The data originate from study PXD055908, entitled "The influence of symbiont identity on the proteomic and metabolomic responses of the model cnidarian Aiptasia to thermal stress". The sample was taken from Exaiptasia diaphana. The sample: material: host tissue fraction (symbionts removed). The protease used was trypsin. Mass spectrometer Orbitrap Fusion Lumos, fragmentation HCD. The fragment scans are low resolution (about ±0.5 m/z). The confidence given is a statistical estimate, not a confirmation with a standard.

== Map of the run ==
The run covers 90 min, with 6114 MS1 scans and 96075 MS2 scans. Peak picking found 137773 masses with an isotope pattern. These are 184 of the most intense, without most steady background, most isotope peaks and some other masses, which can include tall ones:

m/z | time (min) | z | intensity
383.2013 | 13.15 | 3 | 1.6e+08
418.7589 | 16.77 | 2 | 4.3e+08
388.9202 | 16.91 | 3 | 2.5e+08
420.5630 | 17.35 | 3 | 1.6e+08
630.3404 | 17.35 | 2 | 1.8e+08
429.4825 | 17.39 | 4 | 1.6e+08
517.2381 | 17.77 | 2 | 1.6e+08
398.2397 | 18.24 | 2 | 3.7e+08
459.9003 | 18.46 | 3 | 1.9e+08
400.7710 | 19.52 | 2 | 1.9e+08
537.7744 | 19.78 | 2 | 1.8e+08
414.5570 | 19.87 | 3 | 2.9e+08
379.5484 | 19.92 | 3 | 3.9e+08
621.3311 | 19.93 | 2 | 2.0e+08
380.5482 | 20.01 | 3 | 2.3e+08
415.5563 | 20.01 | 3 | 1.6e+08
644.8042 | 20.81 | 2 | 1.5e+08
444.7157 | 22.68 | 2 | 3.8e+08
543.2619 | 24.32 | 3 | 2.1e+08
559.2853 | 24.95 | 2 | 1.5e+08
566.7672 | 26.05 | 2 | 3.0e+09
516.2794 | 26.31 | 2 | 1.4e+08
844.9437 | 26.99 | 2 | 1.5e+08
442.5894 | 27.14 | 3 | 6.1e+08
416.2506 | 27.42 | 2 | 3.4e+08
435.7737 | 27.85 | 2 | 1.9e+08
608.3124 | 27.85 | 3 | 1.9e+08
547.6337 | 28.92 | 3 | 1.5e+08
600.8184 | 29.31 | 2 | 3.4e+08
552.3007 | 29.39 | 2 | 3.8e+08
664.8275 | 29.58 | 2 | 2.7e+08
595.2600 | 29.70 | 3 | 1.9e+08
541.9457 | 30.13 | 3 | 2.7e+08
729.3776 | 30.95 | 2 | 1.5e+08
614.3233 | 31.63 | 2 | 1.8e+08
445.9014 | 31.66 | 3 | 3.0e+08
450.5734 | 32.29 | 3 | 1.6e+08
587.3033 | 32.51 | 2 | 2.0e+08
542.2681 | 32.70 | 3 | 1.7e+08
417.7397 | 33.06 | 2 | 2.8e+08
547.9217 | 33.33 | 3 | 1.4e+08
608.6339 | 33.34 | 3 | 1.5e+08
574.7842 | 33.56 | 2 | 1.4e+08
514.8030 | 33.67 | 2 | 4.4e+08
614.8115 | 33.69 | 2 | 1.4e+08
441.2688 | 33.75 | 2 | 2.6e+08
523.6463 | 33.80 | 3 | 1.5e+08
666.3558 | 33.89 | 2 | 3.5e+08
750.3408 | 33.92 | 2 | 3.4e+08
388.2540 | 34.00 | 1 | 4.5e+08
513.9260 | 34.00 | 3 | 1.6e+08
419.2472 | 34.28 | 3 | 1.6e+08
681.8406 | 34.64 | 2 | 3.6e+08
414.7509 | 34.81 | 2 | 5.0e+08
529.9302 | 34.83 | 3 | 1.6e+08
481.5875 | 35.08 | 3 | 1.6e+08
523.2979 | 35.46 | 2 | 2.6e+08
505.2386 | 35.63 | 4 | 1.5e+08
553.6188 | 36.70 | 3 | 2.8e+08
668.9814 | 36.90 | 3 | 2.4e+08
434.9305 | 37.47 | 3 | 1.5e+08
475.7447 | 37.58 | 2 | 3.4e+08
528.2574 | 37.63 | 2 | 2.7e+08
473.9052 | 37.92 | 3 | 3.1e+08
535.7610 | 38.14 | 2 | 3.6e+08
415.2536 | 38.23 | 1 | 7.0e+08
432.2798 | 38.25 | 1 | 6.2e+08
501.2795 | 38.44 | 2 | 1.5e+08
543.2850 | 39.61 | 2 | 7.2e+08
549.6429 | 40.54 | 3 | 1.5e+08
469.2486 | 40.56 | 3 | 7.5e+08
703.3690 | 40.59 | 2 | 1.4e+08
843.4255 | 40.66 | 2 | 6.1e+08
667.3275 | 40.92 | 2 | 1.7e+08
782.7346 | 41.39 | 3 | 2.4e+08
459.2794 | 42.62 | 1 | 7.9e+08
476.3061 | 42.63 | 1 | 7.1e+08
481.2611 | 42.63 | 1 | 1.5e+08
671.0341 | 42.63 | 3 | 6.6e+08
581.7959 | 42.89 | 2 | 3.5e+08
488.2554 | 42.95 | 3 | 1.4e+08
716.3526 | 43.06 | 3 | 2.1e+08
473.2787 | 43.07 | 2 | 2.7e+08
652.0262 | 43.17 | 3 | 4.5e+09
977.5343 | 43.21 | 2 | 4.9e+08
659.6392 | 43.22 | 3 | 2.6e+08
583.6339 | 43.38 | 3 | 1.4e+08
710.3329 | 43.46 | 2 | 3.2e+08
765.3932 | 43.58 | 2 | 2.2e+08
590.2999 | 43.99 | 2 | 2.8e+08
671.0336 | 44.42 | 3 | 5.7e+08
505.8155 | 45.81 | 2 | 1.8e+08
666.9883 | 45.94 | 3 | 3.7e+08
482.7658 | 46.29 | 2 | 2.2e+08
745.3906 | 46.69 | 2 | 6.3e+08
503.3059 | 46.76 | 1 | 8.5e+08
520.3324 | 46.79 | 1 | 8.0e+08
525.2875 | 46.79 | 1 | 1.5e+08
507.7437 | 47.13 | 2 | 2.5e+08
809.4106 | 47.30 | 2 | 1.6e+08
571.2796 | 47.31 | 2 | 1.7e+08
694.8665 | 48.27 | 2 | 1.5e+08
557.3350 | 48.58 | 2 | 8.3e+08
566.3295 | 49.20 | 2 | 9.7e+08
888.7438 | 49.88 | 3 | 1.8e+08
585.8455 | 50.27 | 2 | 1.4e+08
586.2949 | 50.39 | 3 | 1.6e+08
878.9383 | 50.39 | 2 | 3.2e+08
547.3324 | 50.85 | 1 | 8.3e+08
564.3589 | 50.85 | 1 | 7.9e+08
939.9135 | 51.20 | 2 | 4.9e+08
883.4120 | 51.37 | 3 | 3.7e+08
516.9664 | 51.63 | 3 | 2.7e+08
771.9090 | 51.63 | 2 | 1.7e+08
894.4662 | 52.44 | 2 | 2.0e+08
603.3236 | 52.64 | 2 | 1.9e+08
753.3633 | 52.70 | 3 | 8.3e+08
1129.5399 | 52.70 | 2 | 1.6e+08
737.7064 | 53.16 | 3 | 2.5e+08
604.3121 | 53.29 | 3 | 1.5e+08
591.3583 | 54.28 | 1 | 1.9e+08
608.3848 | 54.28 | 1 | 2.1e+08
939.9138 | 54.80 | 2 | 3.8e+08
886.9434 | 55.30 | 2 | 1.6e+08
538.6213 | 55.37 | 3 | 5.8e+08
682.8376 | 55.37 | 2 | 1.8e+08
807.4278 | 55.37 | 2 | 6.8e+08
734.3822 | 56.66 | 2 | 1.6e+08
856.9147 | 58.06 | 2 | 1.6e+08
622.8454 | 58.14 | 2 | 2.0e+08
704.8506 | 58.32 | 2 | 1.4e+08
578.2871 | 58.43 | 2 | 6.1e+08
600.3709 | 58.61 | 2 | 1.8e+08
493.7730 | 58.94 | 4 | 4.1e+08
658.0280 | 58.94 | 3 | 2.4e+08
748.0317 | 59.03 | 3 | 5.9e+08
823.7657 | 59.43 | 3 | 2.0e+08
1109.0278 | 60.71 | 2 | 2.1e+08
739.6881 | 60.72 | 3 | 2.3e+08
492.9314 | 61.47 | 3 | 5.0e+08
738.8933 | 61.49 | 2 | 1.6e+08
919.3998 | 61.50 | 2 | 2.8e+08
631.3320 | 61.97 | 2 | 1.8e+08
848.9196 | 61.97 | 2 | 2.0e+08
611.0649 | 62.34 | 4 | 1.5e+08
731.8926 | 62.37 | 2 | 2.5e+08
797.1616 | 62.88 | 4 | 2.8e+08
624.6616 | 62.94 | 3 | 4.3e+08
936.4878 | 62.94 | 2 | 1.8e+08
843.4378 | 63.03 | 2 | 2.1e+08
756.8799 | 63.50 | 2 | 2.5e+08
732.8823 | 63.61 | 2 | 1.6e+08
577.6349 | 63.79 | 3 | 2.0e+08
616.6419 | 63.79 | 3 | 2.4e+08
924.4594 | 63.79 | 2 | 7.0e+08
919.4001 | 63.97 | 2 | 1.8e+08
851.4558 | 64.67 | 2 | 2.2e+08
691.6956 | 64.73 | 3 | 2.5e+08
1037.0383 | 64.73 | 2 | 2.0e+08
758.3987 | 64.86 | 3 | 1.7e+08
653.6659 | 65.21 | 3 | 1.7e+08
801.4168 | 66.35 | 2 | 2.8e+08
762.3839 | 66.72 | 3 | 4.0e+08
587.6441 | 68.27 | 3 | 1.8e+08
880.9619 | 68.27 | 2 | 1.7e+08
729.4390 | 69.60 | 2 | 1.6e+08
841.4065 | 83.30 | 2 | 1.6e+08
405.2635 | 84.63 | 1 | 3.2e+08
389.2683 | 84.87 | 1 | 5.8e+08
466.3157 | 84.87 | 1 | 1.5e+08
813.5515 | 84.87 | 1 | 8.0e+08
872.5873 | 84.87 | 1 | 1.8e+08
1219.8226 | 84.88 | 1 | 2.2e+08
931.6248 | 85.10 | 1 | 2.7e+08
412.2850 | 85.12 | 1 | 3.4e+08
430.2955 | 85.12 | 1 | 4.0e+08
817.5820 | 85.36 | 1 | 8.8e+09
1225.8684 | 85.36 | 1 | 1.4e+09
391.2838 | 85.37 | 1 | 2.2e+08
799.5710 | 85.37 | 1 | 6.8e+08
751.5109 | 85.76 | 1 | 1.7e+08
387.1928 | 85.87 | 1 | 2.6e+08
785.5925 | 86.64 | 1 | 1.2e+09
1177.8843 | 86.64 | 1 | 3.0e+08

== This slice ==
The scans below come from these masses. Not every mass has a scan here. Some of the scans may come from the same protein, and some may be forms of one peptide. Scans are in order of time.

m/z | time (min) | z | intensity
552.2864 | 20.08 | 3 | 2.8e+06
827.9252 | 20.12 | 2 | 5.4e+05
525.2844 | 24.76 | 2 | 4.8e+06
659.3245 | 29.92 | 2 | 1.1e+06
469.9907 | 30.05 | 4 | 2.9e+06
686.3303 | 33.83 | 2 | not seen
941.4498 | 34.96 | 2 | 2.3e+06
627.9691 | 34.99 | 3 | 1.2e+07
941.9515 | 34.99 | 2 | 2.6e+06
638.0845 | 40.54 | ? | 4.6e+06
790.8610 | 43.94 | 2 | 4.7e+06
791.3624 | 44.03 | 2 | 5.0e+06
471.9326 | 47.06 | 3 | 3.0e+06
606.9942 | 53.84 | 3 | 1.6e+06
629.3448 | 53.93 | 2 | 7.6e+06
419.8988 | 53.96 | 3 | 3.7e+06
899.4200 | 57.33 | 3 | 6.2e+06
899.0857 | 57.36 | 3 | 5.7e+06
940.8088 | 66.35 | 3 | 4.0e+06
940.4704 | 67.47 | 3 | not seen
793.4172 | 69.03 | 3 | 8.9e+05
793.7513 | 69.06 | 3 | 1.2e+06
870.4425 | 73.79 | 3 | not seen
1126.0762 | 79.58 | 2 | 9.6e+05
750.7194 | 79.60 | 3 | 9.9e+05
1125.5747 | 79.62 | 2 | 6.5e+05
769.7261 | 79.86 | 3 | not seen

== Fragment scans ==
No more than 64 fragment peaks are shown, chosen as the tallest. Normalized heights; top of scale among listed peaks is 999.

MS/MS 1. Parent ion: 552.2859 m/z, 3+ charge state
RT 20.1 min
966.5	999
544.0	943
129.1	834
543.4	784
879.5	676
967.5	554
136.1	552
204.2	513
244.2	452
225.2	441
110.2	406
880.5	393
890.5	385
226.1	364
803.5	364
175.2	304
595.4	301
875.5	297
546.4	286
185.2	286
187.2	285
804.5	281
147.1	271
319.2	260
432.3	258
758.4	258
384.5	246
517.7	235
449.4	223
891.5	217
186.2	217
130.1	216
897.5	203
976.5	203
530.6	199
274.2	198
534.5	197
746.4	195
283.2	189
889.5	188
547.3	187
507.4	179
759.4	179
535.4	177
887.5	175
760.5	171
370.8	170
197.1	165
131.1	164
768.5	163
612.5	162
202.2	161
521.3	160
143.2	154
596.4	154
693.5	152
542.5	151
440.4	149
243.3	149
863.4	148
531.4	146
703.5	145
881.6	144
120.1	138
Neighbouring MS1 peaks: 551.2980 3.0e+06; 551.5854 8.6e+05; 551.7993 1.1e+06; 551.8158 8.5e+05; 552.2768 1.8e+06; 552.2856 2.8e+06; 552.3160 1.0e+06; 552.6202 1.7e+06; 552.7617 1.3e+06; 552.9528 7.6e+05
What each peak is:
y1 147.1
y2 204.2
y3 319.2
y4 432.3
y5 595.4
y6 758.4
y7 887.5
b2^2 143.2
b7 768.5
b8 897.5
b8^2 449.4
b10^2 612.5
y1-H2O 129.1
y2-NH3 187.2
b8-H2O 879.5
precursor-H2O^3 546.4
Imm-Y 136.1
y5 iso1 596.4
b8-H2O iso1 880.5
Sequences that fit: {"KRVPTGEEYYIDGK": 0.99}
Protein: 10-formyltetrahydrofolate dehydrogenase (A0A913XFX0)

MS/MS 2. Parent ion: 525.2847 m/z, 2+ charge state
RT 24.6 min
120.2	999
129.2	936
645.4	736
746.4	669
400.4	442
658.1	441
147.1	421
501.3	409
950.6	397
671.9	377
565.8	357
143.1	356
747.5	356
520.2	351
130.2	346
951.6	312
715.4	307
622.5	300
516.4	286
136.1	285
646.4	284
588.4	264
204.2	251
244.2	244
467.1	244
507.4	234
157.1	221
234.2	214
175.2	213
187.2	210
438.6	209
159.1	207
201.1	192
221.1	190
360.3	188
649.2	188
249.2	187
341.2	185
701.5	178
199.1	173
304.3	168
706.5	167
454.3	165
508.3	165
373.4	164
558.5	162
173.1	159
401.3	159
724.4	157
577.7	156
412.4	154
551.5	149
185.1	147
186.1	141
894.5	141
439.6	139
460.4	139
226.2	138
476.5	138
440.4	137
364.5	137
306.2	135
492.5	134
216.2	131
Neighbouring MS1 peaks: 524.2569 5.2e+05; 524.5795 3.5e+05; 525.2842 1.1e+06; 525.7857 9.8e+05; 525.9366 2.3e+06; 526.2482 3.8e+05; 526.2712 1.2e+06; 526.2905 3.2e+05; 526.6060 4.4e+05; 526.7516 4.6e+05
What each peak is:
y1 147.1
y2 204.2
y4 400.4
y5 501.3
y6 588.4
y7 645.4
y8 746.4
y10 950.6
b2 157.1
b3 304.3
y2-NH3 187.2
a2 or y1-H2O 129.2
precursor-H2O^2 516.4
Imm-F 120.2
y4 iso1 401.3
y7 iso1 646.4
Sequences that fit: {"VGFTGSTPVGK": 0.99}
Protein: 10-formyltetrahydrofolate dehydrogenase (A0A913XFX0)

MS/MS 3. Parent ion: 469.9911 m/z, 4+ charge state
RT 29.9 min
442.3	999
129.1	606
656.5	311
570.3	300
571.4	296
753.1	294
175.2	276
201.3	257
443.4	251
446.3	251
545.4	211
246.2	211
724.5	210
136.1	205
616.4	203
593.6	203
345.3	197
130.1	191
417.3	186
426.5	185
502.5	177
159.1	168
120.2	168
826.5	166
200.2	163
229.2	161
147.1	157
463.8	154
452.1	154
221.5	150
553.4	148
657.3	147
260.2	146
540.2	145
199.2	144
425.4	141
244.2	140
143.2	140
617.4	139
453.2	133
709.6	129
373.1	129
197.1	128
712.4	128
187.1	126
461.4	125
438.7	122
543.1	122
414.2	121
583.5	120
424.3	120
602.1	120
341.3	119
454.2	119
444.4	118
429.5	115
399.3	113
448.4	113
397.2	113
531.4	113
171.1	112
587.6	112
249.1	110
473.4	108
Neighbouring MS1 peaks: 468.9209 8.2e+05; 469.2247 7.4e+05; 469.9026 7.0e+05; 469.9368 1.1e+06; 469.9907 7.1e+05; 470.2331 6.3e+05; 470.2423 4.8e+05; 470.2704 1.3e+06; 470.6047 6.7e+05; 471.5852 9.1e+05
What each peak is:
y1 175.2
y2 246.2
y4 446.3
y5 545.4
y6 616.4
y11^2 602.1
y13^2 709.6
y14^2 753.1
b2 260.2
y2-NH3 229.2
b4-H2O 442.3
b4-H2O iso1 443.4
Sequences that fit: {"VC[Carbamidomethyl]LSSKEDVDKAVEAAR": 0.99}
Protein: 10-formyltetrahydrofolate dehydrogenase (A0A913XFX0)

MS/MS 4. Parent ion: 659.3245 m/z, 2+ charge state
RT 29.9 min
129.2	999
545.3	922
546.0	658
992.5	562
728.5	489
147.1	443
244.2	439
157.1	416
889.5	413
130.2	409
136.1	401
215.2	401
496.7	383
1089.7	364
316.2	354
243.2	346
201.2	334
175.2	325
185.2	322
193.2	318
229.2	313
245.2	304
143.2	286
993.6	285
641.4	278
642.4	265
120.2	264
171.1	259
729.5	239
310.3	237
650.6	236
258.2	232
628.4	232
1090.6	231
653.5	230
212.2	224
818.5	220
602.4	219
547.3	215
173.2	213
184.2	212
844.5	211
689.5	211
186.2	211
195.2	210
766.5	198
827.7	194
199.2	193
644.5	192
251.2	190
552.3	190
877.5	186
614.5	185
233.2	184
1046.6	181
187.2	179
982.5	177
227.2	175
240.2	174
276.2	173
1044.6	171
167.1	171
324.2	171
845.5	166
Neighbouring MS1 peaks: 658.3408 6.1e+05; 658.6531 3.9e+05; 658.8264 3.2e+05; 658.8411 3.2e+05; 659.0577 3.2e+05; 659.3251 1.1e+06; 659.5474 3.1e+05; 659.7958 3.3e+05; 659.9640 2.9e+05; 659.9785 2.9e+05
What each peak is:
y1 147.1
y6 653.5
y9 992.5
y9^2 496.7
y10 1089.7
y10^2 545.3
y11^2 602.4
b2 229.2
y1-H2O 129.2
y8-H2O 877.5
b2-NH3 212.2
a2 201.2
y5 or b5 552.3
y7 or b7 766.5
precursor-H2O^2 650.6
Imm-F 120.2
y9 iso1 993.6
y10 iso1 1090.6
Sequences that fit: {"NNPPELTGNFSK": 0.99}
Protein: non-specific serine/threonine protein kinase (A0A913WWV0)

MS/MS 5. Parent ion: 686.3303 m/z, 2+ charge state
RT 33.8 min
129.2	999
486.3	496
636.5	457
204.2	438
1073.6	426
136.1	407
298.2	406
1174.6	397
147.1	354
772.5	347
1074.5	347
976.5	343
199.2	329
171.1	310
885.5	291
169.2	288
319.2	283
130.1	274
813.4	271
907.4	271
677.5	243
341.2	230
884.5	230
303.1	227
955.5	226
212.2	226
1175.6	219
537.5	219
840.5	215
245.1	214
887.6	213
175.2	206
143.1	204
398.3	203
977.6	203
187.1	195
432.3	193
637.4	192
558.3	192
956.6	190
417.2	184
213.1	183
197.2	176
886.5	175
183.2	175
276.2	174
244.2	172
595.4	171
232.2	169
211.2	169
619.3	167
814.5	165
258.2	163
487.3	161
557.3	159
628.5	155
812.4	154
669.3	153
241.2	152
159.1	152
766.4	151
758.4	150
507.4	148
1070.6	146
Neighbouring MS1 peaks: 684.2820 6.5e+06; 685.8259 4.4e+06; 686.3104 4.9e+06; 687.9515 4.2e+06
What each peak is:
y1 147.1
y2 204.2
y3 319.2
y4 432.3
y5 595.4
y7 887.6
y9 1073.6
y9^2 537.5
y10 1174.6
y11^2 636.5
b2 197.2
b3 298.2
y1-H2O 129.2
y2-NH3 187.1
a2 169.2
y6 or b7-H2O 758.4
Imm-Y 136.1
y9 iso1 1074.5
y10 iso1 1175.6
Sequences that fit: {"VPTGEEYYIDGK with an M+1 precursor": 0.99}
Protein: 10-formyltetrahydrofolate dehydrogenase (A0A913XFX0)

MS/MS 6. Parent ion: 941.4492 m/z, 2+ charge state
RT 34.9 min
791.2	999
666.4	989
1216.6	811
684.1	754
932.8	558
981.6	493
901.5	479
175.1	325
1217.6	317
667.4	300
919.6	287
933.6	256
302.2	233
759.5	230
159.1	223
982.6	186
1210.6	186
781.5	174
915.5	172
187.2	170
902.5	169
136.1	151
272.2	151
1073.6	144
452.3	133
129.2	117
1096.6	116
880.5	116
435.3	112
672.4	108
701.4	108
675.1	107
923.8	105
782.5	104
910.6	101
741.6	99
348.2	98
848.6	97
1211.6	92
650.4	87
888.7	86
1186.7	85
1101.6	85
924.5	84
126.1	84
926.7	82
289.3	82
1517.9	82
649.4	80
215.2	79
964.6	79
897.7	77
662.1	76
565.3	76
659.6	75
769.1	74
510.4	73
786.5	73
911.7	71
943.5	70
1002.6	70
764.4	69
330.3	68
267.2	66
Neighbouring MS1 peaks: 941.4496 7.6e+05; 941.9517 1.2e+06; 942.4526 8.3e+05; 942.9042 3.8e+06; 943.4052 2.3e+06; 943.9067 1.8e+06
What each peak is:
y1 175.1
y2 289.3
y3 452.3
y4 565.3
y5 666.4
y6 781.5
y7 880.5
y8 981.6
y9 1096.6
y10 1210.6
y11^2 684.1
y12^2 741.6
y13^2 791.2
y14^2 848.6
b2 187.2
b3 302.2
b6 672.4
b7 786.5
b8 901.5
b9 1002.6
b10 1101.6
b11 1216.6
b12^2 659.6
y2-NH3 272.2
y3-NH3 435.3
y5-NH3 649.4
y6-NH3 764.4
y8-NH3 964.6
y11-H2O^2 675.1
a2 159.1
a10 1073.6
precursor-H2O^2 932.8
Imm-Y 136.1
y5 iso1 667.4
y6 iso1 782.5
b8 iso1 902.5
y8 iso1 982.6
y10 iso1 1211.6
b11 iso1 1217.6
Sequences that fit: {"SVDVDRNDTVDTLYNR": 0.99}
Protein: 10-formyltetrahydrofolate dehydrogenase (A0A913XFX0)

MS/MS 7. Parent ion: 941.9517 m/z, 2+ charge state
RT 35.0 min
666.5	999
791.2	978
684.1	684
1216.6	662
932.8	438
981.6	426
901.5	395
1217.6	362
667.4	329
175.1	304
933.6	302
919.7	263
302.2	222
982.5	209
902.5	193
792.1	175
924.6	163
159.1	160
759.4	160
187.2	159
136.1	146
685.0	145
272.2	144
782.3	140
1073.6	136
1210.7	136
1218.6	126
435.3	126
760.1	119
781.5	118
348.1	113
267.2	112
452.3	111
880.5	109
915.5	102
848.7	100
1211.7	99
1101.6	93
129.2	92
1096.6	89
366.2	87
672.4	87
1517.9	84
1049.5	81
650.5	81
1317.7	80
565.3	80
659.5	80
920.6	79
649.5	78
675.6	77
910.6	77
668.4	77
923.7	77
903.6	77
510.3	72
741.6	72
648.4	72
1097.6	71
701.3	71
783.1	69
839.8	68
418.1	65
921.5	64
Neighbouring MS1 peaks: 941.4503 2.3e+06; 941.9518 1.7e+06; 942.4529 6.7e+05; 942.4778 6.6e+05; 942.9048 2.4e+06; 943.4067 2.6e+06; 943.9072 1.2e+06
What each peak is:
y1 175.1
y3 452.3
y4 565.3
y5 666.5
y6 781.5
y7 880.5
y8 981.6
y9 1096.6
y10 1210.7
y11^2 684.1
y12^2 741.6
y13^2 791.2
y14^2 848.7
b2 187.2
b3 302.2
b6 672.4
b8 901.5
b10 1101.6
b11 1216.6
b12 1317.7
b12^2 659.5
y2-NH3 272.2
y3-NH3 435.3
y5-H2O 648.4
y5-NH3 649.5
a2 159.1
a10 1073.6
precursor-H2O^2 932.8
Imm-Y 136.1
y5 iso1 667.4
b8 iso1 902.5
y8 iso1 982.5
y9 iso1 1097.6
y10 iso1 1211.7
b11 iso1 1217.6
Sequences that fit: {"SVDVDRNDTVDTLYNR with an M+1 precursor": 0.99}
Protein: 10-formyltetrahydrofolate dehydrogenase (A0A913XFX0)

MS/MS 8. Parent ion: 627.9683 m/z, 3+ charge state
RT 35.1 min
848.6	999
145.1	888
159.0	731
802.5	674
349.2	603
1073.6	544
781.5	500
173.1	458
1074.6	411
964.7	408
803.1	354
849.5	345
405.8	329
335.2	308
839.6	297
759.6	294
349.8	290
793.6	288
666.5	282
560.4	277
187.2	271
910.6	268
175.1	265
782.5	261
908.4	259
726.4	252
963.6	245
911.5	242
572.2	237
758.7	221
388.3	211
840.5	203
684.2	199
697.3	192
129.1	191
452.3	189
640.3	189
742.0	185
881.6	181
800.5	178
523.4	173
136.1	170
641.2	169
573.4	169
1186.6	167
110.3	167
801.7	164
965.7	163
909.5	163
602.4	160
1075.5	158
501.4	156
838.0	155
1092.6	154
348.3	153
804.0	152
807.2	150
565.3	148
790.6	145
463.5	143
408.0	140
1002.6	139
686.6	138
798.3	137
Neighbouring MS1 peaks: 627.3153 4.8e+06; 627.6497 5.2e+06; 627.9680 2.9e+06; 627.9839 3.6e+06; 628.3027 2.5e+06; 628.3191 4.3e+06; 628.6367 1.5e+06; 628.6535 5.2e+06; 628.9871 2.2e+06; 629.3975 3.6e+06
Same neutral mass as scan 6, in a different charge state and at about the same time. The peaks in common include that scan's b9, y1, y3, y4, y5, y6, y11^2 and y14^2.
What each peak is:
y1 175.1
y2^2 145.1
y3 452.3
y4 565.3
y5 666.5
y6 781.5
y11^2 684.2
y14^2 848.6
b2 187.2
b9 1002.6
a2 159.0
Imm-Y 136.1
y6 iso1 782.5
Sequences that fit: {"SVDVDRNDTVDTLYNR": 0.99}
Protein: 10-formyltetrahydrofolate dehydrogenase (A0A913XFX0)

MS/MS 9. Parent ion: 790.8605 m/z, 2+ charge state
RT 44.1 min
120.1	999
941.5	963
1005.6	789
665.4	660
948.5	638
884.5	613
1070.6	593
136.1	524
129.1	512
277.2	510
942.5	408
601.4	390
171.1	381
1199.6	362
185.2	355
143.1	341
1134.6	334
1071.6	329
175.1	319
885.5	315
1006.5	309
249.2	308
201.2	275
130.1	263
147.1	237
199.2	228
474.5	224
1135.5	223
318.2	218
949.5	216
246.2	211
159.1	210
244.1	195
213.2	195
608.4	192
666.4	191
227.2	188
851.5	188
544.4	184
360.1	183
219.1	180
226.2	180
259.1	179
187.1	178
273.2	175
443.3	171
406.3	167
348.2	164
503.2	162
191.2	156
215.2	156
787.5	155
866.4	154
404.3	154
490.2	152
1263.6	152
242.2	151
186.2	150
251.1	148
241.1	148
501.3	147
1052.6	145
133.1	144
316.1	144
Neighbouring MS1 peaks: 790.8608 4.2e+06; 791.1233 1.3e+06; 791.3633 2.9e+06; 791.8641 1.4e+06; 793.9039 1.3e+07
What each peak is:
y1 175.1
y2 246.2
y3 360.1
y5 608.4
y6 665.4
y7 851.5
y8 948.5
y9 1005.6
y9^2 503.2
y10 1134.6
y11 1263.6
b2 171.1
b3 318.2
y4-NH3 490.2
a2 143.1
Imm-F 120.1
Imm-W 159.1
y6 iso1 666.4
y8 iso1 949.5
y9 iso1 1006.5
y10 iso1 1135.5
Sequences that fit: {"VAFEEGPWGTM[Oxidation]NAR": 0.99}
Protein: 10-formyltetrahydrofolate dehydrogenase (A0A913XFX0)

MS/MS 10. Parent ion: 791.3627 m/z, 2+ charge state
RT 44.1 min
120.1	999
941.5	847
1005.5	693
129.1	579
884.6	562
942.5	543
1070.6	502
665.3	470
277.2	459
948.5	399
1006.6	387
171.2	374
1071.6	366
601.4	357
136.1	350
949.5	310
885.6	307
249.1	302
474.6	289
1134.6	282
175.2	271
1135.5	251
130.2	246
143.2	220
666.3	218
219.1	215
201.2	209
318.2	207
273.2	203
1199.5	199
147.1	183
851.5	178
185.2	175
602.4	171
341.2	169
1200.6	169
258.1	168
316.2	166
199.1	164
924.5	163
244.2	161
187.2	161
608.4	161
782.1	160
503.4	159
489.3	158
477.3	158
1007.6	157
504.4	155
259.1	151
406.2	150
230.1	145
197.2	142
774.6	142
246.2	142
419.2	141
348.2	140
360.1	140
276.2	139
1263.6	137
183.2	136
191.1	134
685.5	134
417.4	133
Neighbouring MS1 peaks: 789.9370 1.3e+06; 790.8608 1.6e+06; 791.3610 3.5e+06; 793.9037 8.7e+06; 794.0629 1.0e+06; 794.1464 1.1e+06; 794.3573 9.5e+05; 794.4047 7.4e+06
What each peak is:
y1 175.2
y2 246.2
y3 360.1
y5 608.4
y6 665.3
y7 851.5
y8 948.5
y9 1005.5
y9^2 503.4
y10 1134.6
y11 1263.6
b2 171.2
b3 318.2
y4-H2O 489.3
a2 143.2
a4 419.2
precursor-H2O^2 782.1
Imm-F 120.1
y6 iso1 666.3
y8 iso1 949.5
y9 iso1 1006.6
y10 iso1 1135.5
Sequences that fit: {"VAFEEGPWGTM[Oxidation]NAR with an M+1 precursor": 0.99}
Protein: 10-formyltetrahydrofolate dehydrogenase (A0A913XFX0)

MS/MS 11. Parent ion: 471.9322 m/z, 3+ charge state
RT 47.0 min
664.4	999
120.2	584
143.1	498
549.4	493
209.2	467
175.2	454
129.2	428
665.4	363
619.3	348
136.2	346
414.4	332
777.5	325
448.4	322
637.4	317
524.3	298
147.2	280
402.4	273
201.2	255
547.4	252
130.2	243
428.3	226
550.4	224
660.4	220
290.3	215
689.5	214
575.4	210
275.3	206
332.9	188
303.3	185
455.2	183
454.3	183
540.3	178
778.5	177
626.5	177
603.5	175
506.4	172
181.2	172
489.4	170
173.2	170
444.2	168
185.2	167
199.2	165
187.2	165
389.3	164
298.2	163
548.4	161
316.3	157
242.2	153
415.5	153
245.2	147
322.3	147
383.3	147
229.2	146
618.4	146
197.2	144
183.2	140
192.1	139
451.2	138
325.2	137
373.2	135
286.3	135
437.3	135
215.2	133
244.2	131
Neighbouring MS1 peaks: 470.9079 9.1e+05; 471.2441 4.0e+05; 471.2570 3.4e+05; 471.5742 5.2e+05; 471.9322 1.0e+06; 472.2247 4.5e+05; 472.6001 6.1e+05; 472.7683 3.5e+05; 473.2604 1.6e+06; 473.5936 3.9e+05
What each peak is:
y1 175.2
y2 303.3
y3 402.4
y4 549.4
y5 664.4
y5^2 332.9
y6 777.5
y6^2 389.3
y8^2 489.4
y10^2 603.5
y11^3 448.4
b2 209.2
b3 322.3
b4 437.3
b5 524.3
b6 637.4
y2-NH3 286.3
Imm-F 120.2
y4 iso1 550.4
y5 iso1 665.4
y6 iso1 778.5
Sequences that fit: {"AHLDSLIDFVKR": 0.99}
Protein: 10-formyltetrahydrofolate dehydrogenase (A0A913XFX0)

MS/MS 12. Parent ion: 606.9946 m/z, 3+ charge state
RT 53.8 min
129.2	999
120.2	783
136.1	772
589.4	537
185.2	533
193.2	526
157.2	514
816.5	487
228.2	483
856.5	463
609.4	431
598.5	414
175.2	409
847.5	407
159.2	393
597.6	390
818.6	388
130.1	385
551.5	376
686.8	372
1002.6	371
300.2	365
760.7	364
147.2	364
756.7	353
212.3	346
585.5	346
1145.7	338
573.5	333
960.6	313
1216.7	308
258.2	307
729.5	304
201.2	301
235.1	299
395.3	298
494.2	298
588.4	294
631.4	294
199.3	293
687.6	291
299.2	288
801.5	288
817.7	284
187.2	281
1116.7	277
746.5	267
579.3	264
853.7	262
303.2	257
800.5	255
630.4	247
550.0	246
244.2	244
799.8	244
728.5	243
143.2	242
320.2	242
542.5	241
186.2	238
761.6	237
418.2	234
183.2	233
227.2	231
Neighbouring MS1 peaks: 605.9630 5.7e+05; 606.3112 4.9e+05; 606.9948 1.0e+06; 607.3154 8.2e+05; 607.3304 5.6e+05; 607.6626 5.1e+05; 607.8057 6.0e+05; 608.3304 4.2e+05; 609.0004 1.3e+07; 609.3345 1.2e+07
What each peak is:
y1 175.2
y2 303.2
y5 631.4
y6 746.5
y7 847.5
y8 960.6
y10 1145.7
y10^2 573.5
y11 1216.7
y13^2 686.8
y14^2 760.7
y16^2 853.7
b2 185.2
b3 300.2
y6-H2O 728.5
a2 or y1-H2O 157.2
Imm-F 120.2
Sequences that fit: {"LADFGVAGQLTDTLNKR": 0.99}
Protein: non-specific serine/threonine protein kinase (A0A913WWV0)

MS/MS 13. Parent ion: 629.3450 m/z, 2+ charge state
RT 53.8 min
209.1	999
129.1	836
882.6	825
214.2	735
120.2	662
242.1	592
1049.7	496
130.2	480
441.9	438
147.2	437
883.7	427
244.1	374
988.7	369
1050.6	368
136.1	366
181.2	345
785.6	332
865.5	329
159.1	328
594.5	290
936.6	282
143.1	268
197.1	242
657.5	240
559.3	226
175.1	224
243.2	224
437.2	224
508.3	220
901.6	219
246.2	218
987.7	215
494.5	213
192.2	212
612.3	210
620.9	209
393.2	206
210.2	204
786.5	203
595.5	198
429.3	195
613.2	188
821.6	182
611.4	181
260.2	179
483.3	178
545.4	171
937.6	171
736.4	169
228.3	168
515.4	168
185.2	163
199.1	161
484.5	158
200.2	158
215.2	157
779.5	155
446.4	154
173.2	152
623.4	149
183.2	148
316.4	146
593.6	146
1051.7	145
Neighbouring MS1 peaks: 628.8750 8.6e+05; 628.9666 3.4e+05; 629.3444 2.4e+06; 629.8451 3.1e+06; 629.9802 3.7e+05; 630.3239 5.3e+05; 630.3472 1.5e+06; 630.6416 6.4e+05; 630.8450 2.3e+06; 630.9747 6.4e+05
Against scan 11, the neutral mass is about 156.10 Da lighter. Recurring here: that scan's b2 and b4. Shifted by that mass: that scan's y2 to 147.2 (y1 here), y3 to 246.2 (y2 here), y4 to 393.2 (y3 here), y5 to 508.3 (y4 here).
What each peak is:
y1 147.2
y2 246.2
y3 393.2
y4 508.3
y7 821.6
y8 936.6
y9 1049.7
b2 209.1
b4 437.2
b8 865.5
y1-H2O 129.1
y2-H2O 228.3
a2 181.2
Imm-F 120.2
y8 iso1 937.6
y9 iso1 1050.6
Sequences that fit: {"AHLDSLIDFVK": 0.99}
Protein: 10-formyltetrahydrofolate dehydrogenase (A0A913XFX0)

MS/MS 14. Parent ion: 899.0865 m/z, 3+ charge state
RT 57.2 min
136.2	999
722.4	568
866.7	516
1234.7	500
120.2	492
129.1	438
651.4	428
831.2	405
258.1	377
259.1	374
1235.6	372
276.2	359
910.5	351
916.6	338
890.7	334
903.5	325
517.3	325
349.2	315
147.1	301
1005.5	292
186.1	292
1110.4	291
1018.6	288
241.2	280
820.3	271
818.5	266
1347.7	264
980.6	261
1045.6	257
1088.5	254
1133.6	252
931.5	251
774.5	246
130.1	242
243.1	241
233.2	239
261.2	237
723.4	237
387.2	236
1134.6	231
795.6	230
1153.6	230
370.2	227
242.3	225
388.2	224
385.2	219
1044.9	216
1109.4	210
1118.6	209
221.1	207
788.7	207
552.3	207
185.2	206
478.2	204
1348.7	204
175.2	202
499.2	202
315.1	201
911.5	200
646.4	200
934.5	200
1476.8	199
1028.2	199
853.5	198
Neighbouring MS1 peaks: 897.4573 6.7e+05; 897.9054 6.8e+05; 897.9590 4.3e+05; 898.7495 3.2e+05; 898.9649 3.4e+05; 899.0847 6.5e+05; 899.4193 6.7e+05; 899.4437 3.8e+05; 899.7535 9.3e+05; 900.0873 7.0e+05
What each peak is:
y1 147.1
y2 276.2
y4 517.3
y5 646.4
y6 774.5
y7 903.5
y8 1018.6
y9 1133.6
y10 1234.7
y11 1347.7
y12 1476.8
y13^2 795.6
y14^2 831.2
y15^2 866.7
y17^2 980.6
y19^2 1109.4
b2 221.1
b3 349.2
b3^2 175.2
b4 478.2
y1-H2O 129.1
y2-H2O 258.1
y3-NH3 387.2
y4-H2O 499.2
b10-H2O 1088.5
b13-H2O^2 722.4
Imm-Y 136.2
y10 iso1 1235.6
Sequences that fit: {"YGQEEEEVAALELTDDEKEIQEK": 0.99}
Protein: 10-formyltetrahydrofolate dehydrogenase (A0A913XFX0)

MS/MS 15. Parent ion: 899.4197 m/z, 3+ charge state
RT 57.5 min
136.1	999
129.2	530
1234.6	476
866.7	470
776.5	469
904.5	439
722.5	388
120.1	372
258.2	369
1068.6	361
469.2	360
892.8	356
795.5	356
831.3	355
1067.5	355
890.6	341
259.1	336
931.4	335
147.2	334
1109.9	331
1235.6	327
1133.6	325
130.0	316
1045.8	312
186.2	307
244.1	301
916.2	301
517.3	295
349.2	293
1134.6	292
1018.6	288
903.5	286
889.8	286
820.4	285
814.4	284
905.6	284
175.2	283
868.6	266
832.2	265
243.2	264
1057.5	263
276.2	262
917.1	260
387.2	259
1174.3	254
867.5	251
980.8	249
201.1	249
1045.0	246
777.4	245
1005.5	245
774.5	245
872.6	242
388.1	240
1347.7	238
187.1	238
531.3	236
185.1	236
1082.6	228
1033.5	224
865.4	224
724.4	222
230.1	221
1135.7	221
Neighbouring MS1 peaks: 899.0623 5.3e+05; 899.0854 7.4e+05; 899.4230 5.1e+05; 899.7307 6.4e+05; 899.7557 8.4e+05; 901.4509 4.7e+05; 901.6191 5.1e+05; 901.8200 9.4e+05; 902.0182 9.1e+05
What each peak is:
y1 147.2
y2 276.2
y4 517.3
y6 774.5
y7 903.5
y8 1018.6
y9 1133.6
y10 1234.6
y11 1347.7
y13^2 795.5
y14^2 831.3
y15^2 866.7
y16^2 916.2
y17^2 980.8
y18^2 1045.0
y19^2 1109.9
y20^2 1174.3
b3 349.2
b3^2 175.2
b7 865.4
y1-H2O 129.2
y3-NH3 387.2
b13-H2O^2 722.5
Imm-Y 136.1
y9 iso1 1134.6
y10 iso1 1235.6
Sequences that fit: {"YGQEEEEVAALELTDDEKEIQEK with an M+1 precursor": 0.99}
Protein: 10-formyltetrahydrofolate dehydrogenase (A0A913XFX0)

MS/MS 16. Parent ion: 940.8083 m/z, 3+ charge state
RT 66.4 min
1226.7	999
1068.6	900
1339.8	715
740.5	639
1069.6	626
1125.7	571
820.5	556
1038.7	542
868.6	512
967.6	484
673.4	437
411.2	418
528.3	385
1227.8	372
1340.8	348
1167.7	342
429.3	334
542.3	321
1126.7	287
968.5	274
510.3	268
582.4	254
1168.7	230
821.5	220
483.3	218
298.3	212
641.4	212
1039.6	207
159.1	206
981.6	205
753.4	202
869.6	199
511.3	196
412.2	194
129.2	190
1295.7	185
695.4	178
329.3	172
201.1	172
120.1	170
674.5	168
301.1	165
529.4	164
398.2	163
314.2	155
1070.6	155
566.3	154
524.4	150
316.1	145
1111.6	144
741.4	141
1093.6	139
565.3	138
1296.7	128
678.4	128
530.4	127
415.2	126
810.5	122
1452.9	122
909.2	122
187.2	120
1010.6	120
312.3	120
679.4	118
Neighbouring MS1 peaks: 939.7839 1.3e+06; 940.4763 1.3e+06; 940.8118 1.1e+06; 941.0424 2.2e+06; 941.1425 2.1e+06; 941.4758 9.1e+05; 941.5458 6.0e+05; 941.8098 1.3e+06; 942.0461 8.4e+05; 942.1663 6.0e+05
What each peak is:
y3 329.3
y5 529.4
y7 673.4
y8 820.5
y9 967.6
y10 1068.6
y11 1167.7
y12 1295.7
b4 415.2
b5 528.3
b8 753.4
b10 1010.6
b11 1111.6
b4-NH3 398.2
b5-H2O 510.3
b11-H2O or b21-H2O^2 1093.6
Imm-F 120.1
Imm-W 159.1
y7 iso1 674.5
y8 iso1 821.5
y9 iso1 968.5
y11 iso1 1168.7
y12 iso1 1296.7
Sequences that fit: {"GNDKLPGAWATINGEQVTFFGSSLGPR with an M+1 precursor": 0.95}
Protein: 10-formyltetrahydrofolate dehydrogenase (A0A913XFX0)

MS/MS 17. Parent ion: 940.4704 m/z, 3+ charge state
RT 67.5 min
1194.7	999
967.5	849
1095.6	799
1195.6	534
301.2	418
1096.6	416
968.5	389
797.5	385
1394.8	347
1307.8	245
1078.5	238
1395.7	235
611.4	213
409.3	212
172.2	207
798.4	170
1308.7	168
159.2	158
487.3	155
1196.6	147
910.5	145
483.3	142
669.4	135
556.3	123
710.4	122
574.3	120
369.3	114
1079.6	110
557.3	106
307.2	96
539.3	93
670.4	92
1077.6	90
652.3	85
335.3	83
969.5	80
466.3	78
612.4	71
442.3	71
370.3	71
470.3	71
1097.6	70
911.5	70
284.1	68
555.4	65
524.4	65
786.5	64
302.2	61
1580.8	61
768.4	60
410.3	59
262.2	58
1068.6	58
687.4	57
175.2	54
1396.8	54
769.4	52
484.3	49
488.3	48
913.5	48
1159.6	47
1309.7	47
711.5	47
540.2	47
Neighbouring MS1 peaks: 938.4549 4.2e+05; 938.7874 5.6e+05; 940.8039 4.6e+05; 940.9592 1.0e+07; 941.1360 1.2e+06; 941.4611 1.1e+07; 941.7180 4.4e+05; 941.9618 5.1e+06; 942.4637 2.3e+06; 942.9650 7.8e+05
What each peak is:
y1 175.2
y4 442.3
y9 967.5
y10 1068.6
b2 172.2
b9^2 470.3
b11^2 556.3
Imm-W 159.2
y9 iso1 968.5
Sequences that fit: {"GNDKLPGAWATINGEQVTFFGSSLGPR": 0.35}
Protein: 10-formyltetrahydrofolate dehydrogenase (A0A913XFX0), if the peptide is right

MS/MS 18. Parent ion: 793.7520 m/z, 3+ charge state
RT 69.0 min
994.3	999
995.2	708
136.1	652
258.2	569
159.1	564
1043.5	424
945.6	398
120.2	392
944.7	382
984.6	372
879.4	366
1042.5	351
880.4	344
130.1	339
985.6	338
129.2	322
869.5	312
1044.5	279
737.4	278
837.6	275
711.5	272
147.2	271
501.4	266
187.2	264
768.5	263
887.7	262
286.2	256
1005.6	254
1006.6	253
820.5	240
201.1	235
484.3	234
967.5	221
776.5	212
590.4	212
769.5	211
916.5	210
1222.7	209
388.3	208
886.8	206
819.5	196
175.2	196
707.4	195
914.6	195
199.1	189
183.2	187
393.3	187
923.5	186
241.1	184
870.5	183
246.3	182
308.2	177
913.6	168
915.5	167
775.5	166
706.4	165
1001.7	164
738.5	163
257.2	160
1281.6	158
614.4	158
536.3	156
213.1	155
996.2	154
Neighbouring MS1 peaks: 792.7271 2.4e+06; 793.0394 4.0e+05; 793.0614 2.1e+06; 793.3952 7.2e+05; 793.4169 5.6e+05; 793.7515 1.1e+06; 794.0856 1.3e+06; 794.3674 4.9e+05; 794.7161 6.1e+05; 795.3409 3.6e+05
What each peak is:
y1 147.2
y3 388.3
y4 501.4
y5 614.4
y6 711.5
y7 768.5
y8 869.5
y9 984.6
y17^2 944.7
b5^2 246.3
b6 590.4
b7 737.4
b8 923.5
b12 1281.6
y1-H2O 129.2
y1-NH3 130.1
y2-H2O 257.2
y2-NH3 258.2
y4-NH3 484.3
y9-NH3 967.5
Imm-F 120.2
Imm-W 159.1
b7 iso1 738.5
y8 iso1 870.5
Sequences that fit: {"KGGFTVFWADDGLDTGPILLQK with an M+1 precursor": 0.99}
Protein: 10-formyltetrahydrofolate dehydrogenase (A0A913XFX0)

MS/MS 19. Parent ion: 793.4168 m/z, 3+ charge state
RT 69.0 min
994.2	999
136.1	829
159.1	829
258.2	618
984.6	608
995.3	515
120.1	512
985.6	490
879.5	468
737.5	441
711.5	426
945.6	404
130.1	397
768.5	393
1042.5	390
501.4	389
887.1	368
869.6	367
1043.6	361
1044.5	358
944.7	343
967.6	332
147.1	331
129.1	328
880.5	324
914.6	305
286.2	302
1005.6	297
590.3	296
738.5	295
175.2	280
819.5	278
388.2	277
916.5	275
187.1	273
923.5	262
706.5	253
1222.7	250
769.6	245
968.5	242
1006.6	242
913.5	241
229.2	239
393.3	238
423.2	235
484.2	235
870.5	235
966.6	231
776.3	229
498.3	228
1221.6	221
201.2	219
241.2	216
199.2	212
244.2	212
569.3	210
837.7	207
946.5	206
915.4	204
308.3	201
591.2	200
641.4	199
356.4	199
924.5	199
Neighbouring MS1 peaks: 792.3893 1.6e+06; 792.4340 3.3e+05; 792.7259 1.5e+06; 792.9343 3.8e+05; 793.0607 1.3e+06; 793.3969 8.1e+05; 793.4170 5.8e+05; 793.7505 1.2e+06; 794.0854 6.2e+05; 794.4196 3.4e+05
What each peak is:
y1 147.1
y3 388.2
y4 501.4
y6 711.5
y6^2 356.4
y7 768.5
y8 869.6
y9 984.6
y17^2 944.7
b6 590.3
b7 737.5
b8 923.5
b12^2 641.4
y1-H2O 129.1
y9-H2O or a9 966.6
Imm-F 120.1
Imm-W 159.1
y7 iso1 769.6
y8 iso1 870.5
b8 iso1 924.5
Sequences that fit: {"KGGFTVFWADDGLDTGPILLQK": 0.99}
Protein: 10-formyltetrahydrofolate dehydrogenase (A0A913XFX0)

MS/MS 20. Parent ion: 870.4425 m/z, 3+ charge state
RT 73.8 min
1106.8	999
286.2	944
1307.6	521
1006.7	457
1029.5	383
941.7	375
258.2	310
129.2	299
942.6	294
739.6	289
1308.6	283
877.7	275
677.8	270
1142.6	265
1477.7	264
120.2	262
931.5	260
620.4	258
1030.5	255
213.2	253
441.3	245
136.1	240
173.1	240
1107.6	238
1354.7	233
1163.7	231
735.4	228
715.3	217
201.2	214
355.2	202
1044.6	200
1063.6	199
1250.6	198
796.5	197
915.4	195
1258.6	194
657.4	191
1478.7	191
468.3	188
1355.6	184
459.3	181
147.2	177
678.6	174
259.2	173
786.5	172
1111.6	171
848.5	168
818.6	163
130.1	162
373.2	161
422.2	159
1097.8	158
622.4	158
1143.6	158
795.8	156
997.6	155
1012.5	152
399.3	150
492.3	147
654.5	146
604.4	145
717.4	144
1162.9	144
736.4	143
What each peak is:
y1 147.2
y3 441.3
y5 657.4
y6 786.5
y7 915.4
y8 1029.5
y9 1142.6
y11 1354.7
y11^2 677.8
b8 941.7
y1-H2O 129.2
y8-NH3 1012.5
Imm-F 120.2
y8 iso1 1030.5
y9 iso1 1143.6
y11 iso1 1355.6
Sequences that fit: {"LKTIWEGILSNPDINEETDFFK": 0.90}
Protein: 10-formyltetrahydrofolate dehydrogenase (A0A913XFX0)

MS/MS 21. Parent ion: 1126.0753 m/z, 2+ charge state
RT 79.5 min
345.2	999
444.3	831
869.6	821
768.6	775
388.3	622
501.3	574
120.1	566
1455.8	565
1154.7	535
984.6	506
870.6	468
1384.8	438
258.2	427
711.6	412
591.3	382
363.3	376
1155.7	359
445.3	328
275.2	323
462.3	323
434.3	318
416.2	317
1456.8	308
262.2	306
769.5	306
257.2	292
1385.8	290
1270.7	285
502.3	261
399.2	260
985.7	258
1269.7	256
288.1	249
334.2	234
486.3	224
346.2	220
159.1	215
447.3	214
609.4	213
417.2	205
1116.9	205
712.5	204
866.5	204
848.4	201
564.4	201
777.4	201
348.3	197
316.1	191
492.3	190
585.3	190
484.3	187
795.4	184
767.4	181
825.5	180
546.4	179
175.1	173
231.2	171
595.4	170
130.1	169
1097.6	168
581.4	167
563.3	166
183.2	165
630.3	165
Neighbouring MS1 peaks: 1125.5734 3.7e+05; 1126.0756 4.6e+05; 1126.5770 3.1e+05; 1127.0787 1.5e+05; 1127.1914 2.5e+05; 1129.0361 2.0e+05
What each peak is:
y2 275.2
y3 388.3
y4 501.3
y6 711.6
y7 768.6
y8 869.6
y9 984.6
y10 1097.6
y11 1154.7
y12 1269.7
y13 1384.8
y14 1455.8
b3 262.2
b4 363.3
b5 462.3
b6 609.4
b7 795.4
b8 866.5
y1-NH3 130.1
y2-H2O 257.2
y2-NH3 258.2
y4-NH3 484.3
b4-H2O 345.2
b5-H2O 444.3
b6-H2O 591.3
b7-H2O 777.4
b8-H2O 848.4
a5 434.3
a6 581.4
a7 767.4
precursor-H2O^2 1116.9
Imm-F 120.1
Imm-W 159.1
b5-H2O iso1 445.3
y4 iso1 502.3
y6 iso1 712.5
y7 iso1 769.5
y8 iso1 870.6
y9 iso1 985.7
y11 iso1 1155.7
y13 iso1 1385.8
y14 iso1 1456.8
Sequences that fit: {"GGFTVFWADDGLDTGPILLQK with an M+1 precursor": 0.99}
Protein: 10-formyltetrahydrofolate dehydrogenase (A0A913XFX0)

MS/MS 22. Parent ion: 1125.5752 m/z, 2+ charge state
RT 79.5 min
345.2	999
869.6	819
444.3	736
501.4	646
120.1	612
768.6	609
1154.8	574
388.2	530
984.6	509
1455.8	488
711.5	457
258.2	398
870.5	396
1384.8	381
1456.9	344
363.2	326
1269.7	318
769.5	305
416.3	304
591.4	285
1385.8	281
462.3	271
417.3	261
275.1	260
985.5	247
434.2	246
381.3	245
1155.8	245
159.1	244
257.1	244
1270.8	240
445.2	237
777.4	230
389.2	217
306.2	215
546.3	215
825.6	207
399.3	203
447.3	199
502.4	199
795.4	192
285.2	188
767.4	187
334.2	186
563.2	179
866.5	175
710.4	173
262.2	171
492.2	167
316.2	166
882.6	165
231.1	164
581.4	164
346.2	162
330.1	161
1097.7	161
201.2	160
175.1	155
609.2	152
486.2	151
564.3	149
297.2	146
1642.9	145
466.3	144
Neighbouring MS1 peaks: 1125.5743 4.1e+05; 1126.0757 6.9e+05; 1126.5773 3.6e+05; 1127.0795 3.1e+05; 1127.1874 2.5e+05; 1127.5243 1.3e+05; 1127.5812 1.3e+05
Against scan 19, the neutral mass is about 128.09 Da lighter. Recurring here: scan 19's y3, y4, y6, y7, y8 and y9. Shifted by that mass: scan 19's b6 to 462.3 (b5 here), b7 to 609.2 (b6 here), b8 to 795.4 (b7 here).
What each peak is:
y2 275.1
y3 388.2
y4 501.4
y6 711.5
y7 768.6
y8 869.6
y9 984.6
y10 1097.7
y11 1154.8
y12 1269.7
y13 1384.8
y14 1455.8
b3 262.2
b4 363.2
b5 462.3
b6 609.2
b7 795.4
b8 866.5
y2-H2O 257.1
y2-NH3 258.2
b4-H2O 345.2
b5-H2O 444.3
b6-H2O 591.4
b7-H2O 777.4
a5 434.2
a6 581.4
a7 767.4
Imm-F 120.1
Imm-W 159.1
b5-H2O iso1 445.2
y4 iso1 502.4
y7 iso1 769.5
y8 iso1 870.5
y9 iso1 985.5
y11 iso1 1155.8
y12 iso1 1270.8
y13 iso1 1385.8
y14 iso1 1456.9
Sequences that fit: {"GGFTVFWADDGLDTGPILLQK": 0.99}
Protein: 10-formyltetrahydrofolate dehydrogenase (A0A913XFX0)

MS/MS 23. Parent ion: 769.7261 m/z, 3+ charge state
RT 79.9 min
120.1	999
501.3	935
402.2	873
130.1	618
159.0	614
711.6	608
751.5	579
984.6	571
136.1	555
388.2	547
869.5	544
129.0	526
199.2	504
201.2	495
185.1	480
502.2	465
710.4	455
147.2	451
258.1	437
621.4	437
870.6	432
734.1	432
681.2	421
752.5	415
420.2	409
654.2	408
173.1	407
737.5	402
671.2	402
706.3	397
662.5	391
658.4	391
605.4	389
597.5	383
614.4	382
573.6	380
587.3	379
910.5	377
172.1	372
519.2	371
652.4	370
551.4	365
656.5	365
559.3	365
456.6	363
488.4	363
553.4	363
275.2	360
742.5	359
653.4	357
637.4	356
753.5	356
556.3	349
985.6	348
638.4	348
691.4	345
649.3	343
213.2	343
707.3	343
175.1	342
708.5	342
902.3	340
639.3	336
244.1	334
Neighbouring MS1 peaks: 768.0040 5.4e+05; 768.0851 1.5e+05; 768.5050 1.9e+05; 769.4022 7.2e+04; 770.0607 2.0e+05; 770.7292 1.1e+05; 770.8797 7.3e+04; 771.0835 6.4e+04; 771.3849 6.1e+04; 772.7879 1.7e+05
Against scan 22, this peptide measures about 57.02 Da heavier. Shared peaks include scan 22's y2, y3, y4, y6, y8 and y9. Shifted by that mass: that scan's b4 to 420.2, b5 to 519.2.
What each peak is:
y1 147.2
y2 275.2
y3 388.2
y4 501.3
y5 614.4
y6 711.6
y8 869.5
y9 984.6
b2 172.1
b4 420.2
b5 519.2
b12^2 662.5
y1-H2O 129.0
Imm-F 120.1
Imm-W 159.0
y9 iso1 985.6
Sequences that fit: {"[Carbamidomethyl]-GGFTVFWADDGLDTGPILLQK": 0.70}
Protein: 10-formyltetrahydrofolate dehydrogenase (A0A913XFX0), if the peptide is right

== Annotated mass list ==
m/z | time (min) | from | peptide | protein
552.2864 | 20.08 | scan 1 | KRVPTGEEYYIDGK | 10-formyltetrahydrofolate dehydrogenase (A0A913XFX0)
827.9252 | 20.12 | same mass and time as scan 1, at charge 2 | KRVPTGEEYYIDGK | 10-formyltetrahydrofolate dehydrogenase (A0A913XFX0)
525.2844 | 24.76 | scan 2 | VGFTGSTPVGK | 10-formyltetrahydrofolate dehydrogenase (A0A913XFX0)
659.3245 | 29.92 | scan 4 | NNPPELTGNFSK | non-specific serine/threonine protein kinase (A0A913WWV0)
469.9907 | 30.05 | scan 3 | VC[Carbamidomethyl]LSSKEDVDKAVEAAR | 10-formyltetrahydrofolate dehydrogenase (A0A913XFX0)
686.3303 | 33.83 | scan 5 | VPTGEEYYIDGK with an M+1 precursor | 10-formyltetrahydrofolate dehydrogenase (A0A913XFX0)
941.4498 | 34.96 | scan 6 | SVDVDRNDTVDTLYNR | 10-formyltetrahydrofolate dehydrogenase (A0A913XFX0)
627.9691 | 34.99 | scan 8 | SVDVDRNDTVDTLYNR | 10-formyltetrahydrofolate dehydrogenase (A0A913XFX0)
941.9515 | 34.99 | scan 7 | SVDVDRNDTVDTLYNR with an M+1 precursor | 10-formyltetrahydrofolate dehydrogenase (A0A913XFX0)
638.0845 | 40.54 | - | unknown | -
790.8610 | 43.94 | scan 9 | VAFEEGPWGTM[Oxidation]NAR | 10-formyltetrahydrofolate dehydrogenase (A0A913XFX0)
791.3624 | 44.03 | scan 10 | VAFEEGPWGTM[Oxidation]NAR with an M+1 precursor | 10-formyltetrahydrofolate dehydrogenase (A0A913XFX0)
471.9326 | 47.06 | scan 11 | AHLDSLIDFVKR | 10-formyltetrahydrofolate dehydrogenase (A0A913XFX0)
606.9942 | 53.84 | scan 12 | LADFGVAGQLTDTLNKR | non-specific serine/threonine protein kinase (A0A913WWV0)
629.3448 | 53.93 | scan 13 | AHLDSLIDFVK | 10-formyltetrahydrofolate dehydrogenase (A0A913XFX0)
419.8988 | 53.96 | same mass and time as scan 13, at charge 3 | AHLDSLIDFVK | 10-formyltetrahydrofolate dehydrogenase (A0A913XFX0)
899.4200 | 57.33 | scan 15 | YGQEEEEVAALELTDDEKEIQEK with an M+1 precursor | 10-formyltetrahydrofolate dehydrogenase (A0A913XFX0)
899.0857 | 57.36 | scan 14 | YGQEEEEVAALELTDDEKEIQEK | 10-formyltetrahydrofolate dehydrogenase (A0A913XFX0)
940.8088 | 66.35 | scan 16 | GNDKLPGAWATINGEQVTFFGSSLGPR with an M+1 precursor | 10-formyltetrahydrofolate dehydrogenase (A0A913XFX0)
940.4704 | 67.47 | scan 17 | GNDKLPGAWATINGEQVTFFGSSLGPR (only a guess) | 10-formyltetrahydrofolate dehydrogenase (A0A913XFX0), if the peptide is right
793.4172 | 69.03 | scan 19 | KGGFTVFWADDGLDTGPILLQK | 10-formyltetrahydrofolate dehydrogenase (A0A913XFX0)
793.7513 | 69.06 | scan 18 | KGGFTVFWADDGLDTGPILLQK with an M+1 precursor | 10-formyltetrahydrofolate dehydrogenase (A0A913XFX0)
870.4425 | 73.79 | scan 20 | LKTIWEGILSNPDINEETDFFK | 10-formyltetrahydrofolate dehydrogenase (A0A913XFX0)
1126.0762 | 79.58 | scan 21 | GGFTVFWADDGLDTGPILLQK with an M+1 precursor | 10-formyltetrahydrofolate dehydrogenase (A0A913XFX0)
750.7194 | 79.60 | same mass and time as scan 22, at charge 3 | GGFTVFWADDGLDTGPILLQK | 10-formyltetrahydrofolate dehydrogenase (A0A913XFX0)
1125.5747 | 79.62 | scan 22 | GGFTVFWADDGLDTGPILLQK | 10-formyltetrahydrofolate dehydrogenase (A0A913XFX0)
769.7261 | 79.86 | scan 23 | [Carbamidomethyl]-GGFTVFWADDGLDTGPILLQK (uncertain) | 10-formyltetrahydrofolate dehydrogenase (A0A913XFX0), if the peptide is right

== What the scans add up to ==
- Scans 1, 2, 3, 5, 6, 7, 8, 9, 10, 11, 13, 14, 15, 16, 18, 19, 20, 21 and 22: 13 peptides of 10-formyltetrahydrofolate dehydrogenase (A0A913XFX0). These scans cover residues 154-191, 252-292, 331-375, 477-507, 670-680 and 777-788 of its 927 residues. Scans 17 and 23 may belong here too.
- Scans 4 and 12: 2 peptides of non-specific serine/threonine protein kinase (A0A913WWV0). These scans cover residues 152-168 and 226-237 of its 407 residues.